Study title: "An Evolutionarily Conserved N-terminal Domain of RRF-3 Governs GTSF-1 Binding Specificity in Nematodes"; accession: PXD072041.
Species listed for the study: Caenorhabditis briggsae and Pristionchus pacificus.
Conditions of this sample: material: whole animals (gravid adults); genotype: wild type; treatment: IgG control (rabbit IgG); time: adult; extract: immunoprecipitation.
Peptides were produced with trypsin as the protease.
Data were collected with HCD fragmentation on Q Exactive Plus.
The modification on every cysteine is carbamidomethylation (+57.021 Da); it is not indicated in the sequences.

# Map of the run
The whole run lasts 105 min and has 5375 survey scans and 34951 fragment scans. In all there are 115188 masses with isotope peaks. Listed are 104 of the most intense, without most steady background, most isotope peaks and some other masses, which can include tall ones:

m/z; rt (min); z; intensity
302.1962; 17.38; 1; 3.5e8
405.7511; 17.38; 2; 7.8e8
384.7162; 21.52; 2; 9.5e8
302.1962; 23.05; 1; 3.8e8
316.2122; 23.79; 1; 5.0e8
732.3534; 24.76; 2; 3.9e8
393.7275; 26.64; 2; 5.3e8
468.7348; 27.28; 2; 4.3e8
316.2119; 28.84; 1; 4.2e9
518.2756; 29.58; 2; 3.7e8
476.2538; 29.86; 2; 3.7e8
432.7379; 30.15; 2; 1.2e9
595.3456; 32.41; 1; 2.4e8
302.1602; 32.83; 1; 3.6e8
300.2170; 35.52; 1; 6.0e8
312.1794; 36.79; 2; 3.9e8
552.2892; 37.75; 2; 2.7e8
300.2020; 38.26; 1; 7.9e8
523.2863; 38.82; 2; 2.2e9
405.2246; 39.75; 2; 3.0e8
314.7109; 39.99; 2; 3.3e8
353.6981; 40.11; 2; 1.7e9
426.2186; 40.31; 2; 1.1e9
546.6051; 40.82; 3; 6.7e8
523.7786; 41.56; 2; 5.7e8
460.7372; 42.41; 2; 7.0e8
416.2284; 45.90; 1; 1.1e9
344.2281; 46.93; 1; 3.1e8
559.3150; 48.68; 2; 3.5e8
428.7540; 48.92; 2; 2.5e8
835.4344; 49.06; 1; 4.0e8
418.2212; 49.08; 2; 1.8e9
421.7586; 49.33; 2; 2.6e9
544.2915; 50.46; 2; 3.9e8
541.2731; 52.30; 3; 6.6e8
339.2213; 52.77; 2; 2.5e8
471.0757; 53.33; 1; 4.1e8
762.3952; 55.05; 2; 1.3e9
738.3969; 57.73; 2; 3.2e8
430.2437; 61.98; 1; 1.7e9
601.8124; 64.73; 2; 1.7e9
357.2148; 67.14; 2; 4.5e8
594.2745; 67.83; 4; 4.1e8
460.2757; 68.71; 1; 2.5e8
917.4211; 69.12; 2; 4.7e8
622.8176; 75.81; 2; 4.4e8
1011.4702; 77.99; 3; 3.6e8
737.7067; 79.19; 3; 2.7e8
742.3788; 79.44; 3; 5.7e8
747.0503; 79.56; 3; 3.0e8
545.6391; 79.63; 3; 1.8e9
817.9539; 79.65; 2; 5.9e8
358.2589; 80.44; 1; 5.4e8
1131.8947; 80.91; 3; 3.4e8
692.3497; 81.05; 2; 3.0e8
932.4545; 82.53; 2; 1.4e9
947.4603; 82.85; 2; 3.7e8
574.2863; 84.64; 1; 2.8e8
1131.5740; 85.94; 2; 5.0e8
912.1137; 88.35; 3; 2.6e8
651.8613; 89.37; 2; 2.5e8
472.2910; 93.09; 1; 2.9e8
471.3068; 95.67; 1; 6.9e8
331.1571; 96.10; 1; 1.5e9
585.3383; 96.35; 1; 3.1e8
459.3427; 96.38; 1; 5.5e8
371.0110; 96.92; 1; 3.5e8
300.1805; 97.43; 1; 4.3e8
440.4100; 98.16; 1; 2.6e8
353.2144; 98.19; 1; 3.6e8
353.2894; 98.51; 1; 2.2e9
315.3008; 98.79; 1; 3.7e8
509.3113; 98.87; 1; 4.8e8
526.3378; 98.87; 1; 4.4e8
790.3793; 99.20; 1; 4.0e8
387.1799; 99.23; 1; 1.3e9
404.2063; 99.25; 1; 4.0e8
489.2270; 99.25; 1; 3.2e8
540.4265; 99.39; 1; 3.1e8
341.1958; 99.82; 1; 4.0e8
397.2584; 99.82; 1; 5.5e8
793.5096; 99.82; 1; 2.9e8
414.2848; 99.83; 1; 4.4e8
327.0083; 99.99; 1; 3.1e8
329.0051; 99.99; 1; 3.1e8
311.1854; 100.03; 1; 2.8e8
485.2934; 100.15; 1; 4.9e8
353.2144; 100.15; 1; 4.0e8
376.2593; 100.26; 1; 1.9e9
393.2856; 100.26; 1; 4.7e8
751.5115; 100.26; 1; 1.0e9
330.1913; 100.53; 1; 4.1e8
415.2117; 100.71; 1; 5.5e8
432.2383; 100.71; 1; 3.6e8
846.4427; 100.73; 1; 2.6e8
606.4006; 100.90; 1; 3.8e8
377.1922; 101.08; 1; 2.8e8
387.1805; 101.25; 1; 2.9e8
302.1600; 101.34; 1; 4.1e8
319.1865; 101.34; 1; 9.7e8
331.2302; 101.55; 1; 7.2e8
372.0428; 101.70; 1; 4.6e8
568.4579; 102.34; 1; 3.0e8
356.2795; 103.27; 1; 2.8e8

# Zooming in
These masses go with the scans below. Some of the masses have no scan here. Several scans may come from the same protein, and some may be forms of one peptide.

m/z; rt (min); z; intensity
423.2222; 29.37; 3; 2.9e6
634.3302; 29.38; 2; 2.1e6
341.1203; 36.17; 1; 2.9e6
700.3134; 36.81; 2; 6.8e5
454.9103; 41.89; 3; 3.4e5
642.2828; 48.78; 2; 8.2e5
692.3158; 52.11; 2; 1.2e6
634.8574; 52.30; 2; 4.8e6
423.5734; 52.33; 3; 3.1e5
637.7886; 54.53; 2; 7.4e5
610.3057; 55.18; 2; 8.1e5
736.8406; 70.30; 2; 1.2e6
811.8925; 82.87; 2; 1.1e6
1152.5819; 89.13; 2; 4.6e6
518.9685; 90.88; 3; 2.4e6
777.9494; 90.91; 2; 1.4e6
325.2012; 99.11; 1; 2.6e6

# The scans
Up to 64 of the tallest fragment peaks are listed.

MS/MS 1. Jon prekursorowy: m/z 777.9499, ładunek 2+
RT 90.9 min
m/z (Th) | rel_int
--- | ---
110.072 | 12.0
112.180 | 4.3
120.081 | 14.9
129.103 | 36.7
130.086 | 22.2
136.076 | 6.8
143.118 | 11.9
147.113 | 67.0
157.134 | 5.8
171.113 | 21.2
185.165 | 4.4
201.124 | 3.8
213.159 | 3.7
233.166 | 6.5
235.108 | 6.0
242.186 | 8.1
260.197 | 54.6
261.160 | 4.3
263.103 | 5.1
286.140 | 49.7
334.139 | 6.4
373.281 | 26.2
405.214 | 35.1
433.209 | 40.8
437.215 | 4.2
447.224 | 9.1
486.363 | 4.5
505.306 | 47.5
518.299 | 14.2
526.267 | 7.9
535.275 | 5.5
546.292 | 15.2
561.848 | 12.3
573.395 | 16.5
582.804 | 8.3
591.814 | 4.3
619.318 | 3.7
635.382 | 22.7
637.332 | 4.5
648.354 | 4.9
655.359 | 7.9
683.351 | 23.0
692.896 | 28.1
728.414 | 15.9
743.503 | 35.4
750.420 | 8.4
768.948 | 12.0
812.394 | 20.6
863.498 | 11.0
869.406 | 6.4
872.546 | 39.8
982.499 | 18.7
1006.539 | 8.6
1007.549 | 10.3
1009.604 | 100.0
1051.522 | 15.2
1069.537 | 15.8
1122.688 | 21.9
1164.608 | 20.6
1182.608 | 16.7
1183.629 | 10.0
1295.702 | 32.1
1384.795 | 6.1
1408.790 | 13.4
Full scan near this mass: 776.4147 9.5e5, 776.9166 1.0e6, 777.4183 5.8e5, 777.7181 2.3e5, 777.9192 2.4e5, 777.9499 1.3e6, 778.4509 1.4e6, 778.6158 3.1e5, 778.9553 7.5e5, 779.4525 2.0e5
Explained peaks:
  110.072 imm. H
  120.081 imm. F
  129.103 y1-H2O
  130.086 y1-NH3
  143.118 a2
  147.113 y1
  171.113 b2
  201.124 internal IS
  233.166 internal FI-CO
  235.108 internal DF-CO
  242.186 y2-H2O
  260.197 y2
  261.160 internal FI
  263.103 internal DF
  286.140 b3
  334.139 internal ADF
  373.281 y3
  405.214 a4
  433.209 b4
  437.215 internal IHEG
  447.224 internal ADFI
  486.363 y4
  505.306 y9 2+
  518.299 a5
  526.267 b10-H2O 2+
  535.275 b10 2+
  546.292 b5
  561.848 y10 2+
  573.395 y5
  582.804 b11-H2O 2+
  591.814 b11 2+
  635.382 y11 2+
  648.354 b12 2+
  655.359 a6
  683.351 b6
  692.896 y12 2+
  728.414 y13 2+
  743.503 y7
  768.948 p-H2O 2+
  812.394 b7
  872.546 y8
  982.499 b9
  1009.604 y9
  1051.522 b10-H2O
  1069.537 b10
  1122.688 y10
  1164.608 b11-H2O
  1182.608 b11
  1295.702 b12
  1384.795 y12
  1408.790 b13
Proposed sequence: VADFIHEGISILLK
Certainty: very high, 99%

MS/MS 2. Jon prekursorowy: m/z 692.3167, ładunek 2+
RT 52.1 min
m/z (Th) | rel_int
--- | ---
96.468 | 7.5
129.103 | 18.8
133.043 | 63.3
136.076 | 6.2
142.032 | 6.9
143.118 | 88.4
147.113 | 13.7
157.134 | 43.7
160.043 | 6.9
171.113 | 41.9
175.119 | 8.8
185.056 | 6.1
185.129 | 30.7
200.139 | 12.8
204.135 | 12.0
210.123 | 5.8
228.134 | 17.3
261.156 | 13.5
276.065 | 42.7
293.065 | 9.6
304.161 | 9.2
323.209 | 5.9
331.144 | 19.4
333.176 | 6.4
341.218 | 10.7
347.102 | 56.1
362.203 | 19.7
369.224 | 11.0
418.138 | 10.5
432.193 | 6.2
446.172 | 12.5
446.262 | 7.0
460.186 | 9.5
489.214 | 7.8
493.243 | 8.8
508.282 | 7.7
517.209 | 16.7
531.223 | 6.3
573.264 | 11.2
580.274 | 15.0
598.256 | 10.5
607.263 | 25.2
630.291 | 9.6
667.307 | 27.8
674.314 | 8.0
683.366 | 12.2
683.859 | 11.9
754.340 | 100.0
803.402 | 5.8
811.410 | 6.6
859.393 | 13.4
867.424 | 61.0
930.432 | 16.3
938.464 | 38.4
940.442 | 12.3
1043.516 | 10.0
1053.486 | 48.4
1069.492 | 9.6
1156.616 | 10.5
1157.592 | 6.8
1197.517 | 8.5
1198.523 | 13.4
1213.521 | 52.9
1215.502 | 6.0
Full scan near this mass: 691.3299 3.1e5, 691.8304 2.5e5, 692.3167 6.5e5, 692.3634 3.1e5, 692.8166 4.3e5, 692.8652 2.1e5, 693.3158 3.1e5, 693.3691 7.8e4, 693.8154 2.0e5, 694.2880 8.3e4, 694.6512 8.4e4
Explained peaks:
  129.103 y1-H2O
  133.043 imm. C(cam)
  143.118 a2
  147.113 y1
  157.134 internal AL-CO
  171.113 b2
  185.129 internal AL
  261.156 y2
  276.065 internal CD
  331.144 b3
  347.102 internal CDA
  362.203 y3
  446.172 b4
  460.186 internal CDAL
  489.214 a5
  493.243 y4
  517.209 b5
  580.274 y5
  598.256 y11-H2O 2+
  607.263 y11 2+
  630.291 b6
  667.307 y6
  754.340 y7
  867.424 y8
  938.464 y9
  1053.486 y10
  1213.521 y11
Proposed sequence: AVCDALSSSMTNK
Certainty: very high, 99%

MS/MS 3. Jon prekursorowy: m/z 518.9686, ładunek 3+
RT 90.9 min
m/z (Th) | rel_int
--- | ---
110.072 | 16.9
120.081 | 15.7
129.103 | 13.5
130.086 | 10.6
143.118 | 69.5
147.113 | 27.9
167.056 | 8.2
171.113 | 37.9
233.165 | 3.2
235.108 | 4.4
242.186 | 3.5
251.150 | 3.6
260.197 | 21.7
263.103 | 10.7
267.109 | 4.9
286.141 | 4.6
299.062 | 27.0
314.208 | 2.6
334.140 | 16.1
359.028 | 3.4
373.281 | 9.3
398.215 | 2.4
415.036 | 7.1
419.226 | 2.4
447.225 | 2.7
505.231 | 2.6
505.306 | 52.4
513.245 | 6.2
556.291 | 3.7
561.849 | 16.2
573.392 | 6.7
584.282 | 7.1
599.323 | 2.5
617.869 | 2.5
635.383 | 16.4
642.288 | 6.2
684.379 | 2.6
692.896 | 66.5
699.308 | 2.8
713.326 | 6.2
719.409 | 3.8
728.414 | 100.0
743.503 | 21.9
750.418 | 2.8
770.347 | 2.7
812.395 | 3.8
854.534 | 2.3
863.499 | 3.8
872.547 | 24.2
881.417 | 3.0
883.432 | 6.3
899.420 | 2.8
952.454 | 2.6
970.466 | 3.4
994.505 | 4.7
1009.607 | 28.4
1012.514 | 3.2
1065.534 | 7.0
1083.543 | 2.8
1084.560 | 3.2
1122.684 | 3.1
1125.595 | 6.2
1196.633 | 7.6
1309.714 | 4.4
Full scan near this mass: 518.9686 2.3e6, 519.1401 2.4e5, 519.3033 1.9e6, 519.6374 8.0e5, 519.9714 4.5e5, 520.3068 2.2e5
The same neutral mass as scan 1, in a different charge state and at about the same time. Recurring here: scan 1's y8, y9, y9 2+, y10, y10 2+, y11 2+, y12 2+ and y13 2+.
Explained peaks:
  110.072 imm. H
  120.081 imm. F
  129.103 y1-H2O
  130.086 y1-NH3
  143.118 a2
  147.113 y1
  171.113 b2
  235.108 internal DF-CO
  242.186 y2-H2O
  251.150 internal IH
  260.197 y2
  263.103 internal DF
  267.109 internal HE
  286.141 b3
  314.208 internal ISI
  334.140 internal ADF
  373.281 y3
  447.225 internal ADFI
  505.306 y9 2+
  513.245 internal DFIH
  561.849 y10 2+
  573.392 y5
  635.383 y11 2+
  684.379 y12-NH3 2+
  692.896 y12 2+
  719.409 y13-H2O 2+
  728.414 y13 2+
  743.503 y7
  812.395 b7
  854.534 y8-H2O
  872.547 y8
  1009.607 y9
  1122.684 y10
Proposed sequence: VADFIHEGISILLK
Certainty: very high, 99%

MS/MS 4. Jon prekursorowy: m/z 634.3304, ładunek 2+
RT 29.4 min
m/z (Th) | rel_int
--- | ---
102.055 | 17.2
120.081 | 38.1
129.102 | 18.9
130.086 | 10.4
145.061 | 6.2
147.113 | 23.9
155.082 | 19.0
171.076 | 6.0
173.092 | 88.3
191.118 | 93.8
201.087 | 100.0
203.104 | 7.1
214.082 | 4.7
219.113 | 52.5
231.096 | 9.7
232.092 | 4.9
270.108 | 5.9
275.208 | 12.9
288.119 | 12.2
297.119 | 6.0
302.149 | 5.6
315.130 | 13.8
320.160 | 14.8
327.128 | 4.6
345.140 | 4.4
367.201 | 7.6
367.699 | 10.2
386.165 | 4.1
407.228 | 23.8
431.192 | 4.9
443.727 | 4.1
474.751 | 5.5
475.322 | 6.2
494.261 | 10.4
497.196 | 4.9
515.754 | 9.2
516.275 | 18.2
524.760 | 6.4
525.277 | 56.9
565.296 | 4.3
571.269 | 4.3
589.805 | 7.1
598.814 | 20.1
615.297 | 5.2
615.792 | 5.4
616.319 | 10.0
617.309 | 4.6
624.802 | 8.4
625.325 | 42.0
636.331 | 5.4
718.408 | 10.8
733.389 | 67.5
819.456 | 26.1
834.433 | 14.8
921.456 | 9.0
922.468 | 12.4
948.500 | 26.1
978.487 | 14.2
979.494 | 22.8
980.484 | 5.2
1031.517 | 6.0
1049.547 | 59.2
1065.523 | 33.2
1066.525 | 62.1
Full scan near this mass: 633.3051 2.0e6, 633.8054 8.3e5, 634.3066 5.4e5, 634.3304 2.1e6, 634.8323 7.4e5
Explained peaks:
  102.055 imm. E
  120.081 imm. F
  129.102 y1-H2O
  130.086 y1-NH3
  147.113 y1
  191.118 a2
  203.104 internal TE-CO
  219.113 b2
  231.096 internal TE
  275.208 y2
  302.149 b3-H2O
  320.160 b3
  327.128 internal ETN-H2O
  345.140 internal ETN
  431.192 b4-H2O
  474.751 y8 2+
  475.322 y4
  516.275 y9-H2O 2+
  525.277 y9 2+
  589.805 y10-H2O 2+
  598.814 y10 2+
  625.325 p-H2O 2+
  718.408 y6
  819.456 y7
  948.500 y8
  1049.547 y9
Proposed sequence: AFTETNESIKK
Certainty: very high, 99%

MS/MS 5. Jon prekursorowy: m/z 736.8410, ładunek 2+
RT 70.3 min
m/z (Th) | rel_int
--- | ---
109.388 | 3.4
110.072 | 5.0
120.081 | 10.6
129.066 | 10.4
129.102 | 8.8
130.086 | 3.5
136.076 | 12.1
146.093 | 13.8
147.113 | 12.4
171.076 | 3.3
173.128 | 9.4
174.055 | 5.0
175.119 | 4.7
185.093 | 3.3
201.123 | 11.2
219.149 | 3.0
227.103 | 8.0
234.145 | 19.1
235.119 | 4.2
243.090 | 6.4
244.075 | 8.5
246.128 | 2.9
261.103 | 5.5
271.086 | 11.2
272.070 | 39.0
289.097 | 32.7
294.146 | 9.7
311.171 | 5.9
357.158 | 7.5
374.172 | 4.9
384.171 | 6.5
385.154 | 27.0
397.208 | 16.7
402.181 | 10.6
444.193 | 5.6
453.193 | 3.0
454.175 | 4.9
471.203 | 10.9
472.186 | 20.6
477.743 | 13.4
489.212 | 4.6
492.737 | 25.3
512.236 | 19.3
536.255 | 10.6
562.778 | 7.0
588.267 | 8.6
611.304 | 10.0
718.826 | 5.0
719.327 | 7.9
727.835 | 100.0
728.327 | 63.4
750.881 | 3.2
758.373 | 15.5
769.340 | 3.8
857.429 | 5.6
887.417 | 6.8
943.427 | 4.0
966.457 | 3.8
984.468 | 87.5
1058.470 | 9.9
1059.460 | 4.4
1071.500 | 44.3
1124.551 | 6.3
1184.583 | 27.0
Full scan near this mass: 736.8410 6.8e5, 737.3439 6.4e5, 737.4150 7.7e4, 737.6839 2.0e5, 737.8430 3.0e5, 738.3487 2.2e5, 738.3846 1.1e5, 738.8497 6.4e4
Explained peaks:
  120.081 imm. F
  129.102 y1-H2O
  130.086 y1-NH3
  136.076 imm. Y
  147.113 y1
  173.128 internal LS-CO
  185.093 internal SP
  201.123 internal LS
  227.103 internal PE
  234.145 y2
  261.103 a2
  271.086 b2-H2O
  272.070 b2-NH3
  289.097 b2
  374.172 internal PEF
  384.171 b3-H2O
  385.154 b3-NH3
  397.208 y3
  402.181 b3
  471.203 b4-H2O
  472.186 b4-NH3
  489.212 b4
  492.737 y8 2+
  512.236 y4
  536.255 y9 2+
  588.267 internal PEFVD
  611.304 y5
  727.835 p-H2O 2+
  728.327 p-NH3 2+
  758.373 y6
  887.417 y7
  943.427 b8-H2O
  966.457 y8-H2O
  984.468 y8
  1058.470 b9-H2O
  1071.500 y9
  1184.583 y10
Proposed sequence: QCLSPEFVDYSK
Certainty: very high, 99%

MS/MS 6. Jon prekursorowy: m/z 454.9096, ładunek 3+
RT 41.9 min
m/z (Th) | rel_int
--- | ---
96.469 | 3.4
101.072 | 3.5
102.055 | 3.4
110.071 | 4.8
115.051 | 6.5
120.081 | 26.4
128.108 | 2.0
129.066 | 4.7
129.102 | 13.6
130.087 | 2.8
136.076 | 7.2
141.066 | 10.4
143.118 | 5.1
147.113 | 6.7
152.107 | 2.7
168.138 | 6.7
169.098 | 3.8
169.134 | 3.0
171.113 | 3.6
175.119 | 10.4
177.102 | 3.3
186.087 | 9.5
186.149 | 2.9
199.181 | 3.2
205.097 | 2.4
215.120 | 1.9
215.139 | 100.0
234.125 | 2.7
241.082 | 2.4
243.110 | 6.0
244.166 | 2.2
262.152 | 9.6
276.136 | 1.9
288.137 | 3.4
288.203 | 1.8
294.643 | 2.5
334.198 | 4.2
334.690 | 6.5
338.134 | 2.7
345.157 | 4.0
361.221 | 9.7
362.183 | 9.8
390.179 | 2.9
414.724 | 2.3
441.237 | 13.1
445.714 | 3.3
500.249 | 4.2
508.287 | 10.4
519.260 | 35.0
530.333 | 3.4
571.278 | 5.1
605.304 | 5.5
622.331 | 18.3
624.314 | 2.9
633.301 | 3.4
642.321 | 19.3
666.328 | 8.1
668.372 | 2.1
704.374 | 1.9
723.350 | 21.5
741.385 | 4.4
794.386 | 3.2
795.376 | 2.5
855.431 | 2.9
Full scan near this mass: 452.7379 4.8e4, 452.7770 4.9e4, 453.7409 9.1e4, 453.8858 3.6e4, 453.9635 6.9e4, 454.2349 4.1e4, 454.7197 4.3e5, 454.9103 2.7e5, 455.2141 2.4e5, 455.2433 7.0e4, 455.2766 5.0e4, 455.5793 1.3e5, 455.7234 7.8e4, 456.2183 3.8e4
Explained peaks:
  101.072 imm. Q
  102.055 imm. E
  120.081 imm. F
  169.098 b2-NH3
  175.119 y1
  262.152 y2
  361.221 y3
  500.249 b5
  508.287 y4
  571.278 b6
  605.304 y5-NH3
  622.331 y5
  624.314 b7-H2O
  642.321 b7
  704.374 y6-NH3
  741.385 b8
  855.431 b9
Proposed sequence: KGEQGAAVNFVSR
Certainty: very high, 99%

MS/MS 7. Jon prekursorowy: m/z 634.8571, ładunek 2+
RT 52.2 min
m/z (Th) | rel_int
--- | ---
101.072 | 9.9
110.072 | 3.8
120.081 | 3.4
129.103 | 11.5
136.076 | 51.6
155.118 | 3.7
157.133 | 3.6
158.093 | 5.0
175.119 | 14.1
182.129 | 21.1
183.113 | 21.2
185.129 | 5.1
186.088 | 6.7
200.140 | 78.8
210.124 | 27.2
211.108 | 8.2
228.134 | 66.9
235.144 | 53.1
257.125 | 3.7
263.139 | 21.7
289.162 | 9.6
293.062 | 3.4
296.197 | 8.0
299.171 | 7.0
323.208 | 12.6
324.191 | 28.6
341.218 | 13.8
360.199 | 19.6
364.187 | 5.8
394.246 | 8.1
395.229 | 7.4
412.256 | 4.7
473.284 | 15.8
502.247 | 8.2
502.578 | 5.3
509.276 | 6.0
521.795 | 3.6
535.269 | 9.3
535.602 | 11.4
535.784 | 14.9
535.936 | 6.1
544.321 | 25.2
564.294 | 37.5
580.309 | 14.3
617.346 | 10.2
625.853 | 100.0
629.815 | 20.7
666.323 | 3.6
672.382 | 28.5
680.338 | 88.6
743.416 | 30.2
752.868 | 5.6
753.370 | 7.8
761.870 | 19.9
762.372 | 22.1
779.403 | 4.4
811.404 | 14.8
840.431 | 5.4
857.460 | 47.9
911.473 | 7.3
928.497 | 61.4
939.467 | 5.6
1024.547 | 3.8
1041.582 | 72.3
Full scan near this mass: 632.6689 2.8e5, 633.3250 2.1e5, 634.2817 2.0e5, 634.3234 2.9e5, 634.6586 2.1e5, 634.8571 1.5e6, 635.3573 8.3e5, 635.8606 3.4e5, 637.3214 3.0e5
Explained peaks:
  101.072 a1
  157.133 internal IA-CO
  158.093 y1-NH3
  175.119 y1
  185.129 internal IA
  186.088 internal AN
  200.140 a2
  210.124 b2-H2O
  211.108 b2-NH3
  228.134 b2
  257.125 internal ANA
  289.162 y2
  299.171 internal IAN
  323.208 b3-H2O
  324.191 b3-NH3
  341.218 b3
  360.199 y3
  394.246 b4-H2O
  395.229 b4-NH3
  412.256 b4
  473.284 y4
  509.276 b5-NH3
  544.321 y5
  580.309 b6-NH3
  625.853 p-H2O 2+
  672.382 y6
  743.416 y7
  779.403 b8-NH3
  840.431 y8-NH3
  857.460 y8
  911.473 y9-NH3
  928.497 y9
  1024.547 y10-NH3
  1041.582 y10
Proposed sequence: QVIANAQALANR
Certainty: very high, 99%

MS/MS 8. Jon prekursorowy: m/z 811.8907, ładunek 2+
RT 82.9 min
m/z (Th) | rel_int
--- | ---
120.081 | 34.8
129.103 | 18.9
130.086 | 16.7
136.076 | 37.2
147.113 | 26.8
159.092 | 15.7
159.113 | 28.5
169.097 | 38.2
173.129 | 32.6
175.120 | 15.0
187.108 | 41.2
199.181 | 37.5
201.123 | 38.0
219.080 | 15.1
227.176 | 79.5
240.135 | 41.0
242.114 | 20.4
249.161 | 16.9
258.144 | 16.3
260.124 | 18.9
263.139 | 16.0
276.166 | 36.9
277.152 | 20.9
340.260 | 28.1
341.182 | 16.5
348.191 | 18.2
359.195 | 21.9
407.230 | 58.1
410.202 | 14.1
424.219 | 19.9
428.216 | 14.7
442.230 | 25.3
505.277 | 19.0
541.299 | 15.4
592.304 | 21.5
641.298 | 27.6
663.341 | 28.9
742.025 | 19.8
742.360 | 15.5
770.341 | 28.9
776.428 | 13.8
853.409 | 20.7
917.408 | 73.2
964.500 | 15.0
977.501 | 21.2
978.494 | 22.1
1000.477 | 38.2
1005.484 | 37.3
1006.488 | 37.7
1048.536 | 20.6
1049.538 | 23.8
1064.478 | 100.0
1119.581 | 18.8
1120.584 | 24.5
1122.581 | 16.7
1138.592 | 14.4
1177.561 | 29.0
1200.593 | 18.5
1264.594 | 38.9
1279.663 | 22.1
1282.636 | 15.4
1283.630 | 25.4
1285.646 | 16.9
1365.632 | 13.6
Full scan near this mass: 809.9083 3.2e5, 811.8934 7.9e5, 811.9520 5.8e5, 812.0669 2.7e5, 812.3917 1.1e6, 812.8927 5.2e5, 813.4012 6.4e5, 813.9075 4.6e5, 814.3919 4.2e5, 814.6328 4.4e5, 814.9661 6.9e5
Explained peaks:
  120.081 imm. F
  129.103 y1-H2O
  130.086 y1-NH3
  136.076 imm. Y
  147.113 y1
  159.113 a2
  169.097 b2-H2O
  173.129 internal SL-CO
  187.108 b2
  201.123 internal SL
  240.135 b3-H2O
  242.114 internal SAT-H2O
  258.144 b3
  260.124 internal SAT
  341.182 b4-H2O
  348.191 internal SLF
  359.195 b4
  407.230 y3
  428.216 b5-H2O
  541.299 b6-H2O
  641.298 y5
  770.341 y6
  853.409 y7-CH4SO
  917.408 y7
  1000.477 y8-CH4SO
  1064.478 y8
  1177.561 y9
  1200.593 y10-CH4SO
  1264.594 y10
  1365.632 y11
Proposed sequence: VSATSLFFESM(ox)PYK
Certainty: very high, 99%

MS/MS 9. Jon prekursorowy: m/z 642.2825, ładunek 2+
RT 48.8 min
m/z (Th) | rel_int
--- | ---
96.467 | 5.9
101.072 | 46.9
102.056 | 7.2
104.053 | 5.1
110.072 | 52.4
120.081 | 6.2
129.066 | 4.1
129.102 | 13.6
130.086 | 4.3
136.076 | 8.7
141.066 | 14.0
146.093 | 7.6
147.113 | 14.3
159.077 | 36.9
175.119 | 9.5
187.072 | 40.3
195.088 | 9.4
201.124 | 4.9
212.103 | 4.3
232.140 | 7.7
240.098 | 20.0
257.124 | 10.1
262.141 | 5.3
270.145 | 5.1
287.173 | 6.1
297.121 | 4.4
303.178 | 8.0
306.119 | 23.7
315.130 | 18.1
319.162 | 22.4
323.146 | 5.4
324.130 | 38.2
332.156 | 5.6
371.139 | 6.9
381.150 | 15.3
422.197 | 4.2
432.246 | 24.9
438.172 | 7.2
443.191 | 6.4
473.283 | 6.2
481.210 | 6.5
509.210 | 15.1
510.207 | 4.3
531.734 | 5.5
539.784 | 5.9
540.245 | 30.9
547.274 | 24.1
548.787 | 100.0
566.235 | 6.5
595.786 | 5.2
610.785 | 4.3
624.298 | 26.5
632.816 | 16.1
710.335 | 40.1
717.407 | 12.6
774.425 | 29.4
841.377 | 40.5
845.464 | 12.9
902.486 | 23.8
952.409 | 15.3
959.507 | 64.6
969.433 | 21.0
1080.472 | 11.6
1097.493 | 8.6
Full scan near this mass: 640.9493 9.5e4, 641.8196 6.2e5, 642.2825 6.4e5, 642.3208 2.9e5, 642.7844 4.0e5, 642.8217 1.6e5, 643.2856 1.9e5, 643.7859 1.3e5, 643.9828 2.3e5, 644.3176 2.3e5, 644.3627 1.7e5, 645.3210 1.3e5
Explained peaks:
  101.072 imm. Q
  102.056 imm. E
  104.053 imm. M
  129.102 y1-H2O
  130.086 y1-NH3
  136.076 imm. Y
  147.113 y1
  159.077 a2
  187.072 b2
  262.141 y2
  297.121 b3-H2O
  315.130 b3
  319.162 y3
  432.246 y4
  443.191 b4
  540.245 y9-H2O 2+
  547.274 y5
  710.335 y6
  841.377 y7
  952.409 y8-NH3
  969.433 y8
  1080.472 y9-NH3
  1097.493 y9
Proposed sequence: GEQQMYDLGDK
Certainty: very high, 99%
Apparently also in the isolation window: GEHGGAGPFGLAGR [z=2] - y1 175.119, y2 232.140, y3 303.178, b3 324.130, b4 381.150, b5 438.172, y5 473.283, b6 509.210, b7 566.235, y7 717.407, y8 774.425, y9 845.464, y10 902.486, y11 959.507

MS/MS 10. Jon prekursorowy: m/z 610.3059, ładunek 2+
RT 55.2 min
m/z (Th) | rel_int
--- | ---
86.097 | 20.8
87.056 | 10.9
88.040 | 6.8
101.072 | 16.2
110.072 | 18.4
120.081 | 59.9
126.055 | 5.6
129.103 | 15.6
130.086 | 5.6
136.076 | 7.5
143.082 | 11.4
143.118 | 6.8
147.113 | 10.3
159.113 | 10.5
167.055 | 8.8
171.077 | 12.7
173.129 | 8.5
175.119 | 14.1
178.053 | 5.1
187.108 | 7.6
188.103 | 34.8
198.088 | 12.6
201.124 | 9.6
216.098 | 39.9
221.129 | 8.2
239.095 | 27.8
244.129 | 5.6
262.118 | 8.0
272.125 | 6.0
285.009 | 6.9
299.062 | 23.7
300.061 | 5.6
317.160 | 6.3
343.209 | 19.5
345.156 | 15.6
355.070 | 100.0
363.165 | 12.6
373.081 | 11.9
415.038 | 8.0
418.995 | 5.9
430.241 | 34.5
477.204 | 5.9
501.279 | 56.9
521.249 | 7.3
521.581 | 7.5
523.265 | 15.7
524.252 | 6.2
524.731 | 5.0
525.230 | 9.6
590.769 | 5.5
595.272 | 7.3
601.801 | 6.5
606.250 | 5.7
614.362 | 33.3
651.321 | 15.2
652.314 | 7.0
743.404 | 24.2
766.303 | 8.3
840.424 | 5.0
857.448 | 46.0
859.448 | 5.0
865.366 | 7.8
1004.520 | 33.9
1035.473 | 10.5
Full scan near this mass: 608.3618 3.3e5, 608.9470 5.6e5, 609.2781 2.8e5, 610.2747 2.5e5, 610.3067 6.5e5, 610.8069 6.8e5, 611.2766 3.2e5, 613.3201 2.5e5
Explained peaks:
  86.097 imm. L/I
  87.056 a1
  120.081 imm. F
  175.119 y1
  188.103 a2
  198.088 b2-H2O
  216.098 b2
  262.118 internal FN
  343.209 y3
  345.156 b3-H2O
  363.165 b3
  430.241 y4
  477.204 b4
  501.279 y5
  606.250 b5
  614.362 y6
  743.404 y7
  840.424 y8-NH3
  857.448 y8
  1004.520 y9
Proposed sequence: NTFNELASPAR
Certainty: very high, 99%

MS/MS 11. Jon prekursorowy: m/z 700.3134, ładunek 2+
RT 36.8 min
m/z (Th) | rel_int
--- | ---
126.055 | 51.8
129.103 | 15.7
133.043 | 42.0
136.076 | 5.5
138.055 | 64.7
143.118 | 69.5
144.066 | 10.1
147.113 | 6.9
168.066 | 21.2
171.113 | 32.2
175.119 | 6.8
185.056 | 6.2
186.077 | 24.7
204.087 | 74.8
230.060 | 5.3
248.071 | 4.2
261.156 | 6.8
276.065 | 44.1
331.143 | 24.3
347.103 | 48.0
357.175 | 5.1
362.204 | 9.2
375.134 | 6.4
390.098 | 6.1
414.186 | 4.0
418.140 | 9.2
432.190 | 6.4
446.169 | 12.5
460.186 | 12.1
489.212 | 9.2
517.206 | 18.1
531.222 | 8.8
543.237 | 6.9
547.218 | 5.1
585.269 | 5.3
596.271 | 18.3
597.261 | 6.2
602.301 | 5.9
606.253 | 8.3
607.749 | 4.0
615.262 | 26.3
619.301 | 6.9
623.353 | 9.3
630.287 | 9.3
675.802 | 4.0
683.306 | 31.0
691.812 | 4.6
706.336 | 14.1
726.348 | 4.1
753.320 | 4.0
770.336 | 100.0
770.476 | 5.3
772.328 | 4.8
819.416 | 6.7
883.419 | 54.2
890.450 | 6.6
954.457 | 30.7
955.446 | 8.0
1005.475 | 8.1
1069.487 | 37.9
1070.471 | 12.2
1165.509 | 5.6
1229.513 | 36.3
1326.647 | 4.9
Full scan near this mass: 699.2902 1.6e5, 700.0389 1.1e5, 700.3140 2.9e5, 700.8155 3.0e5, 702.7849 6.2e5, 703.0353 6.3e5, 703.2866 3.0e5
Compared with scan 2, the neutral mass is about 15.99 Da heavier. Shared peaks include scan 2's b2, b3, b4, b5, b6, y1, y2 and y3. Shifted by that mass: scan 2's y5 to 596.271, y6 to 683.306, y7 to 770.336, y8 to 883.419, y9 to 954.457.
Explained peaks:
  129.103 y1-H2O
  133.043 imm. C(cam)
  143.118 a2
  147.113 y1
  171.113 b2
  248.071 internal CD-CO
  261.156 y2
  276.065 internal CD
  331.143 b3
  347.103 internal CDA
  362.204 y3
  375.134 internal VCD
  446.169 b4
  460.186 internal CDAL
  489.212 a5
  517.206 b5
  596.271 y5
  602.301 a6
  606.253 y11-H2O 2+
  615.262 y11 2+
  619.301 y6-CH4SO
  630.287 b6
  683.306 y6
  706.336 y7-CH4SO
  770.336 y7
  819.416 y8-CH4SO
  883.419 y8
  954.457 y9
  1069.487 y10
  1165.509 y11-CH4SO
  1229.513 y11
Proposed sequence: AVCDALSSSM(ox)TNK
Certainty: very high, 99%

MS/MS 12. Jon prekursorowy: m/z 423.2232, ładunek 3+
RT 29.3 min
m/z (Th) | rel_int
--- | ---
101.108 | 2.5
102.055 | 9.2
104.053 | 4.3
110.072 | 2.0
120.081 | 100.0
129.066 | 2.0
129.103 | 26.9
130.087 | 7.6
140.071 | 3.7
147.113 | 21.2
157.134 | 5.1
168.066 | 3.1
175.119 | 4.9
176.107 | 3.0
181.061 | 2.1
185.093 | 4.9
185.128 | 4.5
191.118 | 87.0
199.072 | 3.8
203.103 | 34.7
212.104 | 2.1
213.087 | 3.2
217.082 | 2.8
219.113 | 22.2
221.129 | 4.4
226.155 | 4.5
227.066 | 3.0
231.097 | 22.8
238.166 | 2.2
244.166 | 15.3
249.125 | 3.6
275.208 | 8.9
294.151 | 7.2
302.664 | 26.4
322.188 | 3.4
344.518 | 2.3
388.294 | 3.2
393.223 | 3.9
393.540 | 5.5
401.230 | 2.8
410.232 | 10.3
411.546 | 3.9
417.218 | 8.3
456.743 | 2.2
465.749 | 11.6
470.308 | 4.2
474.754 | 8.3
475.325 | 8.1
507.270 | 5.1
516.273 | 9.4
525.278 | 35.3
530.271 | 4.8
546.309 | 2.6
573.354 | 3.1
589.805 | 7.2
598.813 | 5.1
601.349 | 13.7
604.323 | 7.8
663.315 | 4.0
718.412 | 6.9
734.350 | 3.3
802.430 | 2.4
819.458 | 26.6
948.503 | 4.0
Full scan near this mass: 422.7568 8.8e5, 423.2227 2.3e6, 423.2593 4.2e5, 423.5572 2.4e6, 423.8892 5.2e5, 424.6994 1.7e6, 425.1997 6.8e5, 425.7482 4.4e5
Same neutral mass as scan 4, in a different charge state and at about the same time. The peaks in common include scan 4's y2, y4, y6, y7, y8, y8 2+, y9 2+ and y10 2+.
Explained peaks:
  101.108 imm. K
  102.055 imm. E
  120.081 imm. F
  129.103 y1-H2O
  130.087 y1-NH3
  147.113 y1
  191.118 a2
  199.072 internal ES-H2O
  203.103 internal TE-CO
  213.087 internal TE-H2O
  217.082 internal ES
  219.113 b2
  221.129 internal FT-CO
  231.097 internal TE
  238.166 y4 2+
  249.125 internal FT
  275.208 y2
  388.294 y3
  401.230 y7-H2O 2+
  410.232 y7 2+
  417.218 p-H2O 3+
  465.749 y8-H2O 2+
  474.754 y8 2+
  475.325 y4
  516.273 y9-H2O 2+
  525.278 y9 2+
  589.805 y10-H2O 2+
  598.813 y10 2+
  718.412 y6
  802.430 y7-NH3
  819.458 y7
  948.503 y8
Proposed sequence: AFTETNESIKK
Certainty: very high, 99%

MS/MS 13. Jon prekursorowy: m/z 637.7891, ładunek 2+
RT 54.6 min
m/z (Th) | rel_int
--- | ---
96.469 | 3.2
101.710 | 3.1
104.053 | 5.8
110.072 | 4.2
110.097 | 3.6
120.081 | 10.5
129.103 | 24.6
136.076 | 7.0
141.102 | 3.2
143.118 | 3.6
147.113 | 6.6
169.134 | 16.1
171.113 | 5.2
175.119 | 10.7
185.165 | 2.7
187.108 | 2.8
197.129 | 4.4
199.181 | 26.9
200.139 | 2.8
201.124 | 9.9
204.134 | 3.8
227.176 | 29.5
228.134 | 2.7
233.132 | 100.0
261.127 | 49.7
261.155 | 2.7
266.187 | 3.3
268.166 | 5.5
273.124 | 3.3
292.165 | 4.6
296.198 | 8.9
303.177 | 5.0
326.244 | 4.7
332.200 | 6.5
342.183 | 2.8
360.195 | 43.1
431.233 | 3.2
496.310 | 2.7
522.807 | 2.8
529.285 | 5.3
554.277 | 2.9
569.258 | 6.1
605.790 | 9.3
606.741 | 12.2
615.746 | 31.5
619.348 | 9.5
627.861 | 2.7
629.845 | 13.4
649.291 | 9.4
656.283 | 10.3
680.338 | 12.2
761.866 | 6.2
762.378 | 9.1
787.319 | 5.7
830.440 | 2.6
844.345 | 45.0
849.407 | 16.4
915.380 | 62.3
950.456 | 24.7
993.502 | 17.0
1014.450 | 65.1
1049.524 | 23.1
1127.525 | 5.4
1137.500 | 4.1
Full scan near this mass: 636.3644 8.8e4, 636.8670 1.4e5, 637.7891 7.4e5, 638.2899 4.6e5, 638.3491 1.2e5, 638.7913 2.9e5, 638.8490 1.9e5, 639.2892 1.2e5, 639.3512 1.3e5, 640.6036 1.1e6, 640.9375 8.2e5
Explained peaks:
  104.053 imm. M
  136.076 imm. Y
  143.118 internal VA-CO
  171.113 internal VA
  175.119 y1
  197.129 b2-CH4SO
  228.134 internal VAG
  233.132 a2
  261.127 b2
  296.198 b3-CH4SO
  332.200 a3
  342.183 b3-H2O
  360.195 b3
  431.233 b4
  605.790 p-CH4SO 2+
  656.283 y5
  787.319 y6
  844.345 y7
  915.380 y8
  1014.450 y9
  1127.525 y10
Proposed sequence: M(ox)IVAGMSCYAR
Certainty: very high, 99%

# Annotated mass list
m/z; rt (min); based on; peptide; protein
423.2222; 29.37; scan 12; AFTETNESIKK; Serine hydroxymethyltransferase (A0A2A6CDH5)
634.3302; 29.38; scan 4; AFTETNESIKK; Serine hydroxymethyltransferase (A0A2A6CDH5)
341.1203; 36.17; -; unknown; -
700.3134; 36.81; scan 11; AVCDALSSSM(ox)TNK; Serine hydroxymethyltransferase (A0A2A6CDH5)
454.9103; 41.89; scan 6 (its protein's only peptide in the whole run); KGEQGAAVNFVSR; Pescadillo homolog (A0A2A6CHL4) (rests on one peptide)
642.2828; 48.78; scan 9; GEQQMYDLGDK; Serine hydroxymethyltransferase (A0A2A6CDH5)
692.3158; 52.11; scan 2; AVCDALSSSMTNK; Serine hydroxymethyltransferase (A0A2A6CDH5)
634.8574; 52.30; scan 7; QVIANAQALANR; Serine hydroxymethyltransferase (A0A2A6CDH5)
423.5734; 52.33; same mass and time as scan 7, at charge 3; QVIANAQALANR; Serine hydroxymethyltransferase (A0A2A6CDH5)
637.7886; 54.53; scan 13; M(ox)IVAGMSCYAR; Serine hydroxymethyltransferase (A0A2A6CDH5)
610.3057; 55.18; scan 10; NTFNELASPAR; Ubiquitin carboxyl-terminal hydrolase (A0A2A6C8E1)
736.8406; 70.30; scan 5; QCLSPEFVDYSK; Serine hydroxymethyltransferase (A0A2A6CDH5)
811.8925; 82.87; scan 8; VSATSLFFESM(ox)PYK; Serine hydroxymethyltransferase (A0A2A6CDH5)
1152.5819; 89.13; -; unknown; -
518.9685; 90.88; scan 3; VADFIHEGISILLK; Serine hydroxymethyltransferase (A0A2A6CDH5)
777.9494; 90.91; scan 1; VADFIHEGISILLK; Serine hydroxymethyltransferase (A0A2A6CDH5)
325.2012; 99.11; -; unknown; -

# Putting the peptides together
- Scans 1, 2, 3, 4, 5, 7, 8, 9, 11, 12 and 13: 8 peptides of Serine hydroxymethyltransferase (WBGene00093558, A0A2A6CDH5, Pristionchus pacificus). These scans cover residues 620-632, 720-733, 757-767, 840-850, 877-900, 980-993 and 1007-1017 of its 1041 residues.